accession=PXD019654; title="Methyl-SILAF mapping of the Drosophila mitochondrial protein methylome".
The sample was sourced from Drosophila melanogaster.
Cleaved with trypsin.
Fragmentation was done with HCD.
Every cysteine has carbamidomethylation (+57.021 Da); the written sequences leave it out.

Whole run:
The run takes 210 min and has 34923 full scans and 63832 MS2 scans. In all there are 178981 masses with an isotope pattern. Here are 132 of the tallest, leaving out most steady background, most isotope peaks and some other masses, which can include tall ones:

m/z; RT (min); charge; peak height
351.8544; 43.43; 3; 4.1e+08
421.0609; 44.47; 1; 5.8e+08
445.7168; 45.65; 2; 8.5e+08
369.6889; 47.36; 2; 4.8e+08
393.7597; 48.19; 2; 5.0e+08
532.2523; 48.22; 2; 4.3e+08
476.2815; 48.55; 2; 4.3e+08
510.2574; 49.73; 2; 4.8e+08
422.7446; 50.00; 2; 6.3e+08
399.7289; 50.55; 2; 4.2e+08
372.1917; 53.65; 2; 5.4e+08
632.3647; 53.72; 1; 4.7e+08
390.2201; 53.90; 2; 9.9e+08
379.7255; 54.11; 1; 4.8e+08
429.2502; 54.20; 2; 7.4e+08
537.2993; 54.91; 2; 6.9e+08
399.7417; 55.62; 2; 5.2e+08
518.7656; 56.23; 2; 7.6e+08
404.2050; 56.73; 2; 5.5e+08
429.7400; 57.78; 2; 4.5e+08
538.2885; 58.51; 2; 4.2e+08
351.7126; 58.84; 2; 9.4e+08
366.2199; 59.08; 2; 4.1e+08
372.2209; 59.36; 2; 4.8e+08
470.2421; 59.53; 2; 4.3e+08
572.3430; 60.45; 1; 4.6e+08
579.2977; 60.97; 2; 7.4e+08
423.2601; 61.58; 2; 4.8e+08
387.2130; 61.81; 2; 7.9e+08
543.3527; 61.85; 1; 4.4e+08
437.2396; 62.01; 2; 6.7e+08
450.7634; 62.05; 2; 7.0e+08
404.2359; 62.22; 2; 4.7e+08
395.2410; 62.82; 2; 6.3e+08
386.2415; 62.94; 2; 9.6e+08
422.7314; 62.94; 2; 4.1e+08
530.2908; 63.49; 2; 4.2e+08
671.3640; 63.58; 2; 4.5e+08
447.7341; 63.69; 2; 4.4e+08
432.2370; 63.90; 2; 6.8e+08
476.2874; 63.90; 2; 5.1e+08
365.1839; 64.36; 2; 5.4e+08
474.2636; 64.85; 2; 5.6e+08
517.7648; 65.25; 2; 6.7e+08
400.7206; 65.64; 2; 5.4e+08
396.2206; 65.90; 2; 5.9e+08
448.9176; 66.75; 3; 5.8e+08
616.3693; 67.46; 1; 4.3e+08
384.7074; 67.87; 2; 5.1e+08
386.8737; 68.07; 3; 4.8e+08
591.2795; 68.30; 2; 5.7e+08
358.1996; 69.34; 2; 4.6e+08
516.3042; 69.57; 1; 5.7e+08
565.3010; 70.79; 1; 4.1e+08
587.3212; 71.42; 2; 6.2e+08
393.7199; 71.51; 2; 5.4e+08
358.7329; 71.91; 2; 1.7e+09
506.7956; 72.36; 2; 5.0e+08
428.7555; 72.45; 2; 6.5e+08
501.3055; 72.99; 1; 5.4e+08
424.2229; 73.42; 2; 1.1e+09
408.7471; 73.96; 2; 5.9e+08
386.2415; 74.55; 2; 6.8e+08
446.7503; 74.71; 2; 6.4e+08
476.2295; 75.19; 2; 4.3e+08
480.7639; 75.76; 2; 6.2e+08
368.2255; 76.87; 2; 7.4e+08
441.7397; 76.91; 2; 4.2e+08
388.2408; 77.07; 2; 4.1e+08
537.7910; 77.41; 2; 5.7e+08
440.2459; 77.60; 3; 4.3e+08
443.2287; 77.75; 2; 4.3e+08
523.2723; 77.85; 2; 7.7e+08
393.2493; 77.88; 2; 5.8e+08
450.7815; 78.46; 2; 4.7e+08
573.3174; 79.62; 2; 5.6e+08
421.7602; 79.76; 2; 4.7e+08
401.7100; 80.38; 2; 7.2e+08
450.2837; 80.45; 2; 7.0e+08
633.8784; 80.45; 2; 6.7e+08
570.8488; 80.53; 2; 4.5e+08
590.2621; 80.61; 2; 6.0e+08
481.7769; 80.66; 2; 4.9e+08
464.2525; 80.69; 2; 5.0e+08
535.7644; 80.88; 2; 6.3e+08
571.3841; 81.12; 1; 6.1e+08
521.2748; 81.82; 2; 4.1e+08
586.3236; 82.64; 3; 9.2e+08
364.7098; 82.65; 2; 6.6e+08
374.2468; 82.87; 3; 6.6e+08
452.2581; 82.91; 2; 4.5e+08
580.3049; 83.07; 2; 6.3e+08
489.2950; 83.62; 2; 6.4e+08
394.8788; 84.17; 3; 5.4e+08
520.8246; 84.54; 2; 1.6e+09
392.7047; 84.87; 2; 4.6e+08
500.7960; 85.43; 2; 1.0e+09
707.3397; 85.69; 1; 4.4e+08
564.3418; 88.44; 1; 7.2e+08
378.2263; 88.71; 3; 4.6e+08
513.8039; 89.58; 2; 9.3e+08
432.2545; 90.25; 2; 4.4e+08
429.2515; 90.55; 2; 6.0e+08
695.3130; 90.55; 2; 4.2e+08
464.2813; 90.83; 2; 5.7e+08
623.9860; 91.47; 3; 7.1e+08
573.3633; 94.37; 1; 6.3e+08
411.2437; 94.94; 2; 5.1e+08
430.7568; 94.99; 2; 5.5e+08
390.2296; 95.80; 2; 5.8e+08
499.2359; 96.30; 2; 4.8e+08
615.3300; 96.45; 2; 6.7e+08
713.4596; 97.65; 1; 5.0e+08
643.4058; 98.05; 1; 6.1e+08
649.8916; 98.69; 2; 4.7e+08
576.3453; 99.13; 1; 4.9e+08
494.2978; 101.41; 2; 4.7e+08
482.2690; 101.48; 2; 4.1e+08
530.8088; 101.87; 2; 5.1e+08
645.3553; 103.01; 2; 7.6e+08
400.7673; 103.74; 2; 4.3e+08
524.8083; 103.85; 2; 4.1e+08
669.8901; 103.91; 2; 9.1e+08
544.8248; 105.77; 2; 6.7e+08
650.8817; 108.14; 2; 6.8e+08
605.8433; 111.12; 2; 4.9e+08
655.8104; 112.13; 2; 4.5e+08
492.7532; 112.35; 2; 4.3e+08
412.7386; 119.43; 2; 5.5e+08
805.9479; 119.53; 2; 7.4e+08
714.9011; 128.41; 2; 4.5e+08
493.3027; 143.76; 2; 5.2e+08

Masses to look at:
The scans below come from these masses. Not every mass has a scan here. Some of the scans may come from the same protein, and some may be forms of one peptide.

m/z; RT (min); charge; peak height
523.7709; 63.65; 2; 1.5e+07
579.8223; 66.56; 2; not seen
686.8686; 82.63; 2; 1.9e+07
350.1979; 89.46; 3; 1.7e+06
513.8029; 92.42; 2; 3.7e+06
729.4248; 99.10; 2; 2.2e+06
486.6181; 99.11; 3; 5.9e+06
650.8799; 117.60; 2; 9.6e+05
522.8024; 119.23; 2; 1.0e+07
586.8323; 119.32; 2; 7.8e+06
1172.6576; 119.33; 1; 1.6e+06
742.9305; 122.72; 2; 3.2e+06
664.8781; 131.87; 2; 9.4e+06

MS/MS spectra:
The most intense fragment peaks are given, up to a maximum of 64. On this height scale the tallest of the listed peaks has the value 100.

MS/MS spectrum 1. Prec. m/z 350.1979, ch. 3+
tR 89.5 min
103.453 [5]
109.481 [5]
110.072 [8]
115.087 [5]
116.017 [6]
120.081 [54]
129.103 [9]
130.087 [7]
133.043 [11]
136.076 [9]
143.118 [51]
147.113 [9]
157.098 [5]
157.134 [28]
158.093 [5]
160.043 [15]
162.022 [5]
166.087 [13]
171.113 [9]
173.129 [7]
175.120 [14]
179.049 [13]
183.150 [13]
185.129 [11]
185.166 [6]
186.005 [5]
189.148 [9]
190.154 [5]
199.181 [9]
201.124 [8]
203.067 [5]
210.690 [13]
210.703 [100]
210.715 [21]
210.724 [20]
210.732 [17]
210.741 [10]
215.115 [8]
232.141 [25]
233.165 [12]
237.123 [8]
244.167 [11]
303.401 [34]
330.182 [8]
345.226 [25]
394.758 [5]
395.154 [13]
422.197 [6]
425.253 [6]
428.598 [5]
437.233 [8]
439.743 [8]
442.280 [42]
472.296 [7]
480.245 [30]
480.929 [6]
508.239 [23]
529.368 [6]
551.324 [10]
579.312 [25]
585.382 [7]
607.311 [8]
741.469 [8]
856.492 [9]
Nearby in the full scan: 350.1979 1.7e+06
Proposed peptide: AVDSLVPIGR, carrying a sodium ion in place of a proton (+21.982 Da) at an undetermined site
Confidence: 90%
From: ATP synthase subunit alpha, mitochondrial (blw, P35381)
Assigned peaks:
143.12: a2
158.09: y1-NH3
171.11: b2
175.12: y1
215.12: y2-NH3
232.14: y2
345.23: y3
395.15: b4
425.25: y4-NH3
439.74: y8(2+)
442.28: y4
480.25: a5
508.24: b5
579.31: a6
607.31: b6
741.47: y7

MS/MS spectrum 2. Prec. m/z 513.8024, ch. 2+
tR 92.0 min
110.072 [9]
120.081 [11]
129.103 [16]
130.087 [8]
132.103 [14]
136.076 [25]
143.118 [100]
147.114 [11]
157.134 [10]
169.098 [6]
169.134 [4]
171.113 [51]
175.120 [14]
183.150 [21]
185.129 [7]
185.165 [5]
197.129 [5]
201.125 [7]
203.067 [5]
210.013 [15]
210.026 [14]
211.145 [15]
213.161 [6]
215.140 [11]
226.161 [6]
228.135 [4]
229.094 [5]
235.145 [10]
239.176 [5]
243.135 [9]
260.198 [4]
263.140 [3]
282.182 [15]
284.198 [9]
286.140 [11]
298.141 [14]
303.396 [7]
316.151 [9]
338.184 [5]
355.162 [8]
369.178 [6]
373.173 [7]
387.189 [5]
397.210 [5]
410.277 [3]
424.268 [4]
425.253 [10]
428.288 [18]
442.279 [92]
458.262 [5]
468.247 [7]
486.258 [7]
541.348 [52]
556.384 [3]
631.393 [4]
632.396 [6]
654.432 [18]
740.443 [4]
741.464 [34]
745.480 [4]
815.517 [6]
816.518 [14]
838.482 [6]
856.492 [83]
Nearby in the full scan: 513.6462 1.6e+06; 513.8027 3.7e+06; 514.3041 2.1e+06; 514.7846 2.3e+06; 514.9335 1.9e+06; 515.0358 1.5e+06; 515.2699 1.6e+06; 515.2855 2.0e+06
Relative to scan 1, the neutral mass is about 21.98 Da lighter. The peaks in common include that scan's b2, y1, y4 and y7. Moved by the same mass: scan 1's b4 to 373.17, b5 to 486.26.
Proposed peptide: AVDSLVPIGR
Confidence: 99%
From: ATP synthase subunit alpha, mitochondrial (blw, P35381)
Assigned peaks:
143.12: a2
169.13: internal-VP-CO
171.11: b2
175.12: y1
183.15: internal-PI-CO
185.17: internal-LV-CO
197.13: internal-VP
201.13: internal-SL
203.07: internal-DS
211.15: internal-PI
213.16: internal-LV
286.14: b3
298.14: internal-DSL-H2O
316.15: internal-DSL
355.16: b4-H2O
373.17: b4
424.27: y4-H2O
425.25: y4-NH3
442.28: y4
458.26: a5
468.25: b5-H2O
486.26: b5
541.35: y5
654.43: y6
741.46: y7
838.48: y8-H2O
856.49: y8

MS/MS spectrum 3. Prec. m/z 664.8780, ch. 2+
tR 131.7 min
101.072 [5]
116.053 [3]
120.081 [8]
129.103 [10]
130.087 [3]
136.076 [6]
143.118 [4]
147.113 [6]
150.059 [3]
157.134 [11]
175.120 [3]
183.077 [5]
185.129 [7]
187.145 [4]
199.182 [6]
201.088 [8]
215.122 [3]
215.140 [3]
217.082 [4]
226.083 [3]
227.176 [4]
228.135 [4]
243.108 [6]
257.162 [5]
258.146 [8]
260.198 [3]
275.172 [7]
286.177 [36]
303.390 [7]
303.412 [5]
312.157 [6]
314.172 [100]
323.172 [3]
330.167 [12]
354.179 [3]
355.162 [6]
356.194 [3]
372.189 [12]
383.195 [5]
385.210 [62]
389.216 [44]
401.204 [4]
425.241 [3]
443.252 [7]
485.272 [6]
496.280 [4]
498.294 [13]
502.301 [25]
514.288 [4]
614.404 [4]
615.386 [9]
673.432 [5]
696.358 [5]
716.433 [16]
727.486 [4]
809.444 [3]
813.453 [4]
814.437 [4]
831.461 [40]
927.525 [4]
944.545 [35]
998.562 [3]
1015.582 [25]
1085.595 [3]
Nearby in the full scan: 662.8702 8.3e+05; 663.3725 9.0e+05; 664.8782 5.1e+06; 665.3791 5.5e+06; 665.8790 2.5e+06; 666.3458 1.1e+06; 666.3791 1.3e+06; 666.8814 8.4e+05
Proposed peptide: (fo)-TALAIDTIINQK
Confidence: 90%
From: ATP synthase subunit alpha, mitochondrial (blw, P35381)
Assigned peaks:
101.07: imm(Q)
129.10: y1-H2O
130.09: y1-NH3
147.11: y1
157.13: internal-AL-CO
183.08: b2-H2O
185.13: internal-AL
187.15: internal-TI-CO
199.18: internal-II-CO
201.09: b2
215.14: internal-TI
217.08: internal-DT
227.18: internal-II
228.14: internal-IN
243.11: internal-NQ
257.16: y2-H2O
258.15: y2-NH3
275.17: y2
286.18: a3
312.16: internal-IDT-H2O
314.17: b3
330.17: internal-IDT
356.19: internal-INQ
372.19: y3-NH3
385.21: b4
389.22: y3
401.20: internal-AIDT
443.25: internal-IDTI
485.27: y4-NH3
498.29: b5
502.30: y4
615.39: y5
696.36: b7-H2O
716.43: y6
809.44: b8-H2O
813.45: y7-H2O
814.44: y7-NH3
831.46: y7
927.53: y8-NH3
944.55: y8
998.56: y9-NH3
1015.58: y9

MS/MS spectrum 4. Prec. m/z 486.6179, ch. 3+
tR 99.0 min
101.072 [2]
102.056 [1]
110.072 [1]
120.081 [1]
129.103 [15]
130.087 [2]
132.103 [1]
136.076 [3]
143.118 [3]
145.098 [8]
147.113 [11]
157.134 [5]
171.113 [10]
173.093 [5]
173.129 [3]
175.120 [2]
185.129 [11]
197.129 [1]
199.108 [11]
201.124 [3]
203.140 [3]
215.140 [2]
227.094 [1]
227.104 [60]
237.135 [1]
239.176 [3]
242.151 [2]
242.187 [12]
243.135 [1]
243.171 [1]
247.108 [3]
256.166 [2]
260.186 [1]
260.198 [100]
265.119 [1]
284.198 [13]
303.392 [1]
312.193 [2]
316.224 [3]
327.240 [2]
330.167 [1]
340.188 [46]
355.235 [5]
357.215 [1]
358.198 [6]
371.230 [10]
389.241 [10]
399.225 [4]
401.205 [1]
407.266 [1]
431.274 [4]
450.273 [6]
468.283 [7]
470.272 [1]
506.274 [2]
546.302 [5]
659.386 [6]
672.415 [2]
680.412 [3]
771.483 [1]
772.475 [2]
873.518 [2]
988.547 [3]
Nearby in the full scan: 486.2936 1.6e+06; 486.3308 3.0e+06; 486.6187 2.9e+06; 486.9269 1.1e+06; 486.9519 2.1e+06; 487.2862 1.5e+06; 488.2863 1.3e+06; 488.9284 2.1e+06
Proposed peptide: TALAIDTIIN(deam)QKR
Confidence: 90%
From: ATP synthase subunit alpha, mitochondrial (blw, P35381)
Assigned peaks:
101.07: imm(Q)
145.10: a2
173.09: b2
175.12: y1
357.22: b4
431.27: y3
546.30: y4
659.39: y5
772.48: y6
873.52: y7
988.55: y8

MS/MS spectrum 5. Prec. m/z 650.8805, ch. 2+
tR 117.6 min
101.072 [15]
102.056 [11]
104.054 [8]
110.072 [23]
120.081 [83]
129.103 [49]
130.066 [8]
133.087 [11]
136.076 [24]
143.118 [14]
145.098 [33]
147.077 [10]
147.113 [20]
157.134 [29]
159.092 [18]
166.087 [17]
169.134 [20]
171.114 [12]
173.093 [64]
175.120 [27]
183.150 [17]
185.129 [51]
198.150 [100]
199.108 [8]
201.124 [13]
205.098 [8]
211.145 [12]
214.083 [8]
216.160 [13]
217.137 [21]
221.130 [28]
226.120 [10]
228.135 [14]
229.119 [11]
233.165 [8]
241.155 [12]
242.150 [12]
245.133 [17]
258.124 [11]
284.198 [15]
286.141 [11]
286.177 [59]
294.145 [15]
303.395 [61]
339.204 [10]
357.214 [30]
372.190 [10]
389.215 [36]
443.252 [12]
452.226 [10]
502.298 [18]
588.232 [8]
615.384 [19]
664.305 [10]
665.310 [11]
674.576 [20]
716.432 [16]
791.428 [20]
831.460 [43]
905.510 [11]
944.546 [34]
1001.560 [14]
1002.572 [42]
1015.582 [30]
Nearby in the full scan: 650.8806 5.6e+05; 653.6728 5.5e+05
Relative to scan 3, the neutral mass is about 28.00 Da lighter. Shared peaks include scan 3's y1, y3, y4, y5, y6, y7, y8 and y9. Shifted by that mass: that scan's b2 to 173.09, b3 to 286.18, b4 to 357.21.
Proposed peptide: TALAIDTIINQK
Confidence: 99%
From: ATP synthase subunit alpha, mitochondrial (blw, P35381)
Assigned peaks:
101.07: imm(Q)
129.10: y1-H2O
145.10: a2
147.11: y1
173.09: b2
286.18: b3
339.20: b4-H2O
357.21: b4
372.19: y3-NH3
389.22: y3
443.25: internal-IDTI
502.30: y4
615.38: y5
716.43: y6
831.46: y7
944.55: y8
1015.58: y9

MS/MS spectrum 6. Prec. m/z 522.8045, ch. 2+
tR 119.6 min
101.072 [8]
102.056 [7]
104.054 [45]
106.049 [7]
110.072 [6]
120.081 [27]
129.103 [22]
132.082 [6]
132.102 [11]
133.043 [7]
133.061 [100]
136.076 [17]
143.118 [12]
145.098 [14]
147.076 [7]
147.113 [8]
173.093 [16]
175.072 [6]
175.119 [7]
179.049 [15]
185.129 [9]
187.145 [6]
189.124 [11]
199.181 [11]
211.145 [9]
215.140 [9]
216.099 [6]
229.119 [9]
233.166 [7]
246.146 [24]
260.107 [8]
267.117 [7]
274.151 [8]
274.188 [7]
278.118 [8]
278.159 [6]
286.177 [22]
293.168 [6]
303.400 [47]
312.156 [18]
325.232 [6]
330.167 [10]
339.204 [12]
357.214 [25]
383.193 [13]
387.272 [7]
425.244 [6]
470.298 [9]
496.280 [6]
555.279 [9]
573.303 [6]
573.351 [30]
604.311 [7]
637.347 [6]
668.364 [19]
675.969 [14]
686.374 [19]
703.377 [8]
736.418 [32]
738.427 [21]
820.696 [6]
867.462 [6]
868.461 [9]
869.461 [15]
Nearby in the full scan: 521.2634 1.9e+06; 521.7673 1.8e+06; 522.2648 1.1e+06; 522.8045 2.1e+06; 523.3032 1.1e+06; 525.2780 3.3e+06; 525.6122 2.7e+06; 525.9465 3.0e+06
Against scan 5, the neutral mass is about 256.15 Da lighter. Shared peaks include scan 5's b2, b3 and b4. Shifted by that mass: scan 5's y3 to 133.06 (y1 here), y4 to 246.15 (y2 here).
Proposed peptide: TALAIDTIIN
Confidence: 99%
From: ATP synthase subunit alpha, mitochondrial (blw, P35381)
Assigned peaks:
133.06: y1
145.10: a2
173.09: b2
229.12: y2-NH3
246.15: y2
286.18: b3
312.16: internal-IDT-H2O
330.17: internal-IDT
339.20: b4-H2O
357.21: b4
470.30: b5
668.36: b7-H2O
686.37: b7

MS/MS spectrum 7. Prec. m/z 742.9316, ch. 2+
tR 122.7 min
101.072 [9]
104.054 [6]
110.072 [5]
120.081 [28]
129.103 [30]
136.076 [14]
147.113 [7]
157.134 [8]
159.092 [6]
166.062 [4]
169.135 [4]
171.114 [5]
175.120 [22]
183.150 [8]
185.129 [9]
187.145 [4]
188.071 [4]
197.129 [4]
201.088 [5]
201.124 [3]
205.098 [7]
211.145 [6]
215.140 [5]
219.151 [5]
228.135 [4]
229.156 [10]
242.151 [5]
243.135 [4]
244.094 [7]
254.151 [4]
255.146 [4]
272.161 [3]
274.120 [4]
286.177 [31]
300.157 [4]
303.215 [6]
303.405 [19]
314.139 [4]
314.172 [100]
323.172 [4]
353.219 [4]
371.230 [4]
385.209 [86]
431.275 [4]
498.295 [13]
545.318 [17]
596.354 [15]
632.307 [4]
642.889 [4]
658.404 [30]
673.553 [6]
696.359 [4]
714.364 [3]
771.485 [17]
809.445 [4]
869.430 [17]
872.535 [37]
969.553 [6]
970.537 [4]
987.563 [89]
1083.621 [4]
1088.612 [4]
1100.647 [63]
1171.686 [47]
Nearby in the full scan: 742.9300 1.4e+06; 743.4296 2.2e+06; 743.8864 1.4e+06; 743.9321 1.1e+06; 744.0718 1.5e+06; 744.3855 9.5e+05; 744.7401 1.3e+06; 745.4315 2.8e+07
Against scan 3, the neutral mass is about 156.11 Da heavier. Recurring here: scan 3's b2, b3, b4 and b5. Moved by the same mass: scan 3's y1 to 303.22 (y2 here), y2 to 431.28 (y3 here), y3 to 545.32 (y4 here), y4 to 658.40 (y5 here), y5 to 771.49 (y6 here).
Proposed peptide: (fo)-TALAIDTIINQKR
Confidence: 90%
From: ATP synthase subunit alpha, mitochondrial (blw, P35381)
Assigned peaks:
101.07: imm(Q)
157.13: internal-AL-CO
175.12: y1
185.13: internal-AL
187.15: internal-TI-CO
197.13: internal-TI-H2O
201.09: b2
215.14: internal-TI
228.14: internal-IN
286.18: a3
300.16: internal-AID
303.22: y2
314.17: b3
385.21: b4
431.28: y3
498.30: b5
545.32: y4
642.89: y11(2+)
658.40: y5
696.36: b7-H2O
714.36: b7
771.49: y6
809.45: b8-H2O
872.54: y7
969.55: y8-H2O
970.54: y8-NH3
987.56: y8
1083.62: y9-NH3
1100.65: y9
1171.69: y10

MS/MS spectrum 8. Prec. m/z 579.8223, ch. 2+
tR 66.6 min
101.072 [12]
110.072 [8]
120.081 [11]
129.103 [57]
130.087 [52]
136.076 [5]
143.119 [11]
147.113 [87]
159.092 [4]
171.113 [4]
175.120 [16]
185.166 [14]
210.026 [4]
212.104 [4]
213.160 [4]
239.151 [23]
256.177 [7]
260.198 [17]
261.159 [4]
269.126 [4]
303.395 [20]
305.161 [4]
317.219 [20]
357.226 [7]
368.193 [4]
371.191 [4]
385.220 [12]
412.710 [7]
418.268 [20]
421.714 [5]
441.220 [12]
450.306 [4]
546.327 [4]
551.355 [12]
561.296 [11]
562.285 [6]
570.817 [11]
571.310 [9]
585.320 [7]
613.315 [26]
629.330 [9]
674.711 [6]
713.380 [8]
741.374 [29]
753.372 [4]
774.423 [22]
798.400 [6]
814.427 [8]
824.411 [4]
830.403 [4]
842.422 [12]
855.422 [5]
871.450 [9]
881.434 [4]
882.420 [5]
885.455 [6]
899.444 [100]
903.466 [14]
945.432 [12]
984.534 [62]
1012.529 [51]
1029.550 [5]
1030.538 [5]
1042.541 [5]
Proposed peptide: VREPMQTGIK
Confidence: 99%
From: ATP synthase subunit alpha, mitochondrial (blw, P35381)
Assigned peaks:
101.07: imm(Q)
129.10: y1-H2O
130.09: y1-NH3
143.12: internal-GI-CO
147.11: y1
171.11: internal-GI
239.15: b2-NH3
256.18: b2
260.20: y2
317.22: y3
357.23: a3
368.19: b3-NH3
371.19: b6(2+)
385.22: b3
412.71: b7-H2O(2+)
418.27: y4
421.71: b7(2+)
441.22: b8-H2O(2+)
546.33: y5
570.82: precursor-H2O(2+)
571.31: precursor-NH3(2+)
585.32: a5
613.32: b5
713.38: a6
741.37: b6
774.42: y7
814.43: a7
824.41: b7-H2O
842.42: b7
871.45: a8
881.43: b8-H2O
882.42: b8-NH3
885.46: y8-H2O
899.44: b8
903.47: y8
984.53: a9
1012.53: b9
1042.54: y9-NH3

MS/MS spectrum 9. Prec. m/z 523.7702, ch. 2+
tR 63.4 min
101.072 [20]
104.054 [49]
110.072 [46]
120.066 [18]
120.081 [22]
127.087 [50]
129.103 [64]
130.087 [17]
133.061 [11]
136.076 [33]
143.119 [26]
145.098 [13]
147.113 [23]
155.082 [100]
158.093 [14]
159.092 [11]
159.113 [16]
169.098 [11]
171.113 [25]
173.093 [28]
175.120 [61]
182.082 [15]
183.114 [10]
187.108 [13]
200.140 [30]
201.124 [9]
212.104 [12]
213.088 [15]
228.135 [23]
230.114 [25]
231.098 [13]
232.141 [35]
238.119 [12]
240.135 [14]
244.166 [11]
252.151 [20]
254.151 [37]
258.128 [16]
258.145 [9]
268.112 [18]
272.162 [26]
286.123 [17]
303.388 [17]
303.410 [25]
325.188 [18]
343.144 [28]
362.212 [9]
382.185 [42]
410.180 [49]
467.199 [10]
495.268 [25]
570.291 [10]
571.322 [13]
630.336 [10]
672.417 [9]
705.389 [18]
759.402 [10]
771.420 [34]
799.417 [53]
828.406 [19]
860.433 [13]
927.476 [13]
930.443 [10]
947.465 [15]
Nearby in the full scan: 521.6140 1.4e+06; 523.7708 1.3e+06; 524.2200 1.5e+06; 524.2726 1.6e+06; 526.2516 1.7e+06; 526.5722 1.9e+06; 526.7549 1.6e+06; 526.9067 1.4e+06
Proposed peptide: VSVREPMQT
Confidence: 99%
From: ATP synthase subunit alpha, mitochondrial (blw, P35381)
Assigned peaks:
101.07: imm(Q)
104.05: imm(M)
120.07: y1
159.11: a2
169.10: b2-H2O
187.11: b2
230.11: y2-H2O
231.10: y2-NH3
571.32: b5
771.42: a7
799.42: b7
860.43: y7
927.48: b8
930.44: y8-NH3
947.47: y8

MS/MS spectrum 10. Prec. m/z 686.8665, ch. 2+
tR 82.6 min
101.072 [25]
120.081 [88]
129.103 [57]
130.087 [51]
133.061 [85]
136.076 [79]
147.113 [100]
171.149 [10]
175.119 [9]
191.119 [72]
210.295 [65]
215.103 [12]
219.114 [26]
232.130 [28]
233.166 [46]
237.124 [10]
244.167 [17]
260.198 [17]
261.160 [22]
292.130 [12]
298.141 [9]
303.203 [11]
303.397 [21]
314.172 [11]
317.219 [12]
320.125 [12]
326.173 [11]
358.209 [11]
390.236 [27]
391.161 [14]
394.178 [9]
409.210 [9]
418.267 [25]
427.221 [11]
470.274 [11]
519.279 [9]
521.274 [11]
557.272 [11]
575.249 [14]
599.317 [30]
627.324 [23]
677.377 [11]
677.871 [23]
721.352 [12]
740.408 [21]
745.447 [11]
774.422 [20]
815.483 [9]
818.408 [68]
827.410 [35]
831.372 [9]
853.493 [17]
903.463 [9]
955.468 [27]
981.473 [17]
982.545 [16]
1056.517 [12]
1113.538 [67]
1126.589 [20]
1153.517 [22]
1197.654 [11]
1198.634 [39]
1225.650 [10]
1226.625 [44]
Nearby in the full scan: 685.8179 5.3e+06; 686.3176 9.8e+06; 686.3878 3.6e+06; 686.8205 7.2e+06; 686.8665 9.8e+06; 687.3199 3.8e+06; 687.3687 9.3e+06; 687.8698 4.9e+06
Compared with scan 8, the neutral mass is about 214.09 Da heavier. Recurring here: that scan's y1, y2, y3, y4, y7 and y8. Shifted by that mass: scan 8's b2 to 470.27 (b4 here), b3 to 599.32 (b5 here), b5 to 827.41 (b7 here), b6 to 955.47 (b8 here), b7 to 1056.52 (b9 here).
Proposed peptide: (fo)-VSVREPMQTGIK
Confidence: 80%
Alternatives: VS(fo)VREPMQTGIK 5%
The site of the modification is ambiguous.
From: ATP synthase subunit alpha, mitochondrial (blw, P35381)
Assigned peaks, assuming the first:
101.07: imm(Q)
129.10: y1-H2O
130.09: y1-NH3
147.11: y1
215.10: b2
260.20: y2
314.17: b3
317.22: y3
418.27: y4
470.27: b4
557.27: b10(2+)
599.32: b5
774.42: y7
827.41: b7
903.46: y8
955.47: b8
1056.52: b9
1113.54: b10
1198.63: a11
1226.63: b11

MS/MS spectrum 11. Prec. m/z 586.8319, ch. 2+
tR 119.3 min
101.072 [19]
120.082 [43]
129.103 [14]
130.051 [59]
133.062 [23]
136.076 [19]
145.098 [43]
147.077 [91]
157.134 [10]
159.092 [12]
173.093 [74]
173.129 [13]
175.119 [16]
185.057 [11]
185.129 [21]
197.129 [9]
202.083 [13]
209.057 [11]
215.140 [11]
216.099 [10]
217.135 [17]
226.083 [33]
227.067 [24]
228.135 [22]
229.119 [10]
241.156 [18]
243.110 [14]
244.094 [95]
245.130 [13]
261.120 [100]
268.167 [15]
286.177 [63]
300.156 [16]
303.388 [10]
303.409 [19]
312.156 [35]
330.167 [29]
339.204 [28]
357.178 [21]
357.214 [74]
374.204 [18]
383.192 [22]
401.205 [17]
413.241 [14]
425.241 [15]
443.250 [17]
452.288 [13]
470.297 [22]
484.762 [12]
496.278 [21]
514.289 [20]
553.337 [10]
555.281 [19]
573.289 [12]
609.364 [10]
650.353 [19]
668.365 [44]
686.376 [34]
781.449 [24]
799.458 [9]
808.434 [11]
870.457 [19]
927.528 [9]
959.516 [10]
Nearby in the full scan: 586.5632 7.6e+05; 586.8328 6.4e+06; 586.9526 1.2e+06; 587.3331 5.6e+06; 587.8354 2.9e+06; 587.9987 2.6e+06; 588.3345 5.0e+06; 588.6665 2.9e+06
Compared with scan 6, the neutral mass is about 128.05 Da heavier. The peaks in common include that scan's b2, b3, b4, b5 and b7. Moved by the same mass: that scan's y1 to 261.12 (y2 here), y2 to 374.20 (y3 here).
Proposed peptide: TALAIDTIINQ
Confidence: 99%
From: ATP synthase subunit alpha, mitochondrial (blw, P35381)
Assigned peaks:
101.07: imm(Q)
130.05: y1-NH3
145.10: a2
147.08: y1
157.13: internal-AL-CO
173.09: b2
185.13: internal-AL
197.13: internal-TI-H2O
215.14: internal-TI
228.14: internal-IN
229.12: internal-ID
243.11: y2-H2O
244.09: y2-NH3
261.12: y2
268.17: b3-H2O
286.18: b3
300.16: internal-AID
312.16: internal-IDT-H2O
330.17: internal-IDT
339.20: b4-H2O
357.18: y3-NH3
357.21: b4
374.20: y3
401.21: internal-AIDT
413.24: internal-LAID
443.25: internal-IDTI
452.29: b5-H2O
470.30: b5
668.37: b7-H2O
686.38: b7
781.45: b8-H2O
799.46: b8
870.46: y8-NH3

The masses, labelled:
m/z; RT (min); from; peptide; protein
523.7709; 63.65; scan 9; VSVREPMQT; blw
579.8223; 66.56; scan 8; VREPMQTGIK; blw
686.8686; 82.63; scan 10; (fo)-VSVREPMQTGIK (site uncertain); blw
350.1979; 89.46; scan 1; AVDSLVPIGR, carrying a sodium ion in place of a proton (+21.982 Da) at an undetermined site; blw
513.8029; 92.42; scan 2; AVDSLVPIGR; blw
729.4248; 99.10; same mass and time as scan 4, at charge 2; TALAIDTIIN(deam)QKR; blw
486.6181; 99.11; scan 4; TALAIDTIIN(deam)QKR; blw
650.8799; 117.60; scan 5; TALAIDTIINQK; blw
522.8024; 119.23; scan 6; TALAIDTIIN; blw
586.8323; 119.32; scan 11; TALAIDTIINQ; blw
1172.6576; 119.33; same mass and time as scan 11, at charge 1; TALAIDTIINQ; blw
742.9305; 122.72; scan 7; (fo)-TALAIDTIINQKR; blw
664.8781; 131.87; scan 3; (fo)-TALAIDTIINQK; blw

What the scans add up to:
- Scans 1, 2, 3, 4, 5, 6, 7, 8, 9, 10 and 11: 8 peptides of ATP synthase subunit alpha, mitochondrial (blw, P35381). These scans cover residues 182-203 and 218-230 of its 552 residues.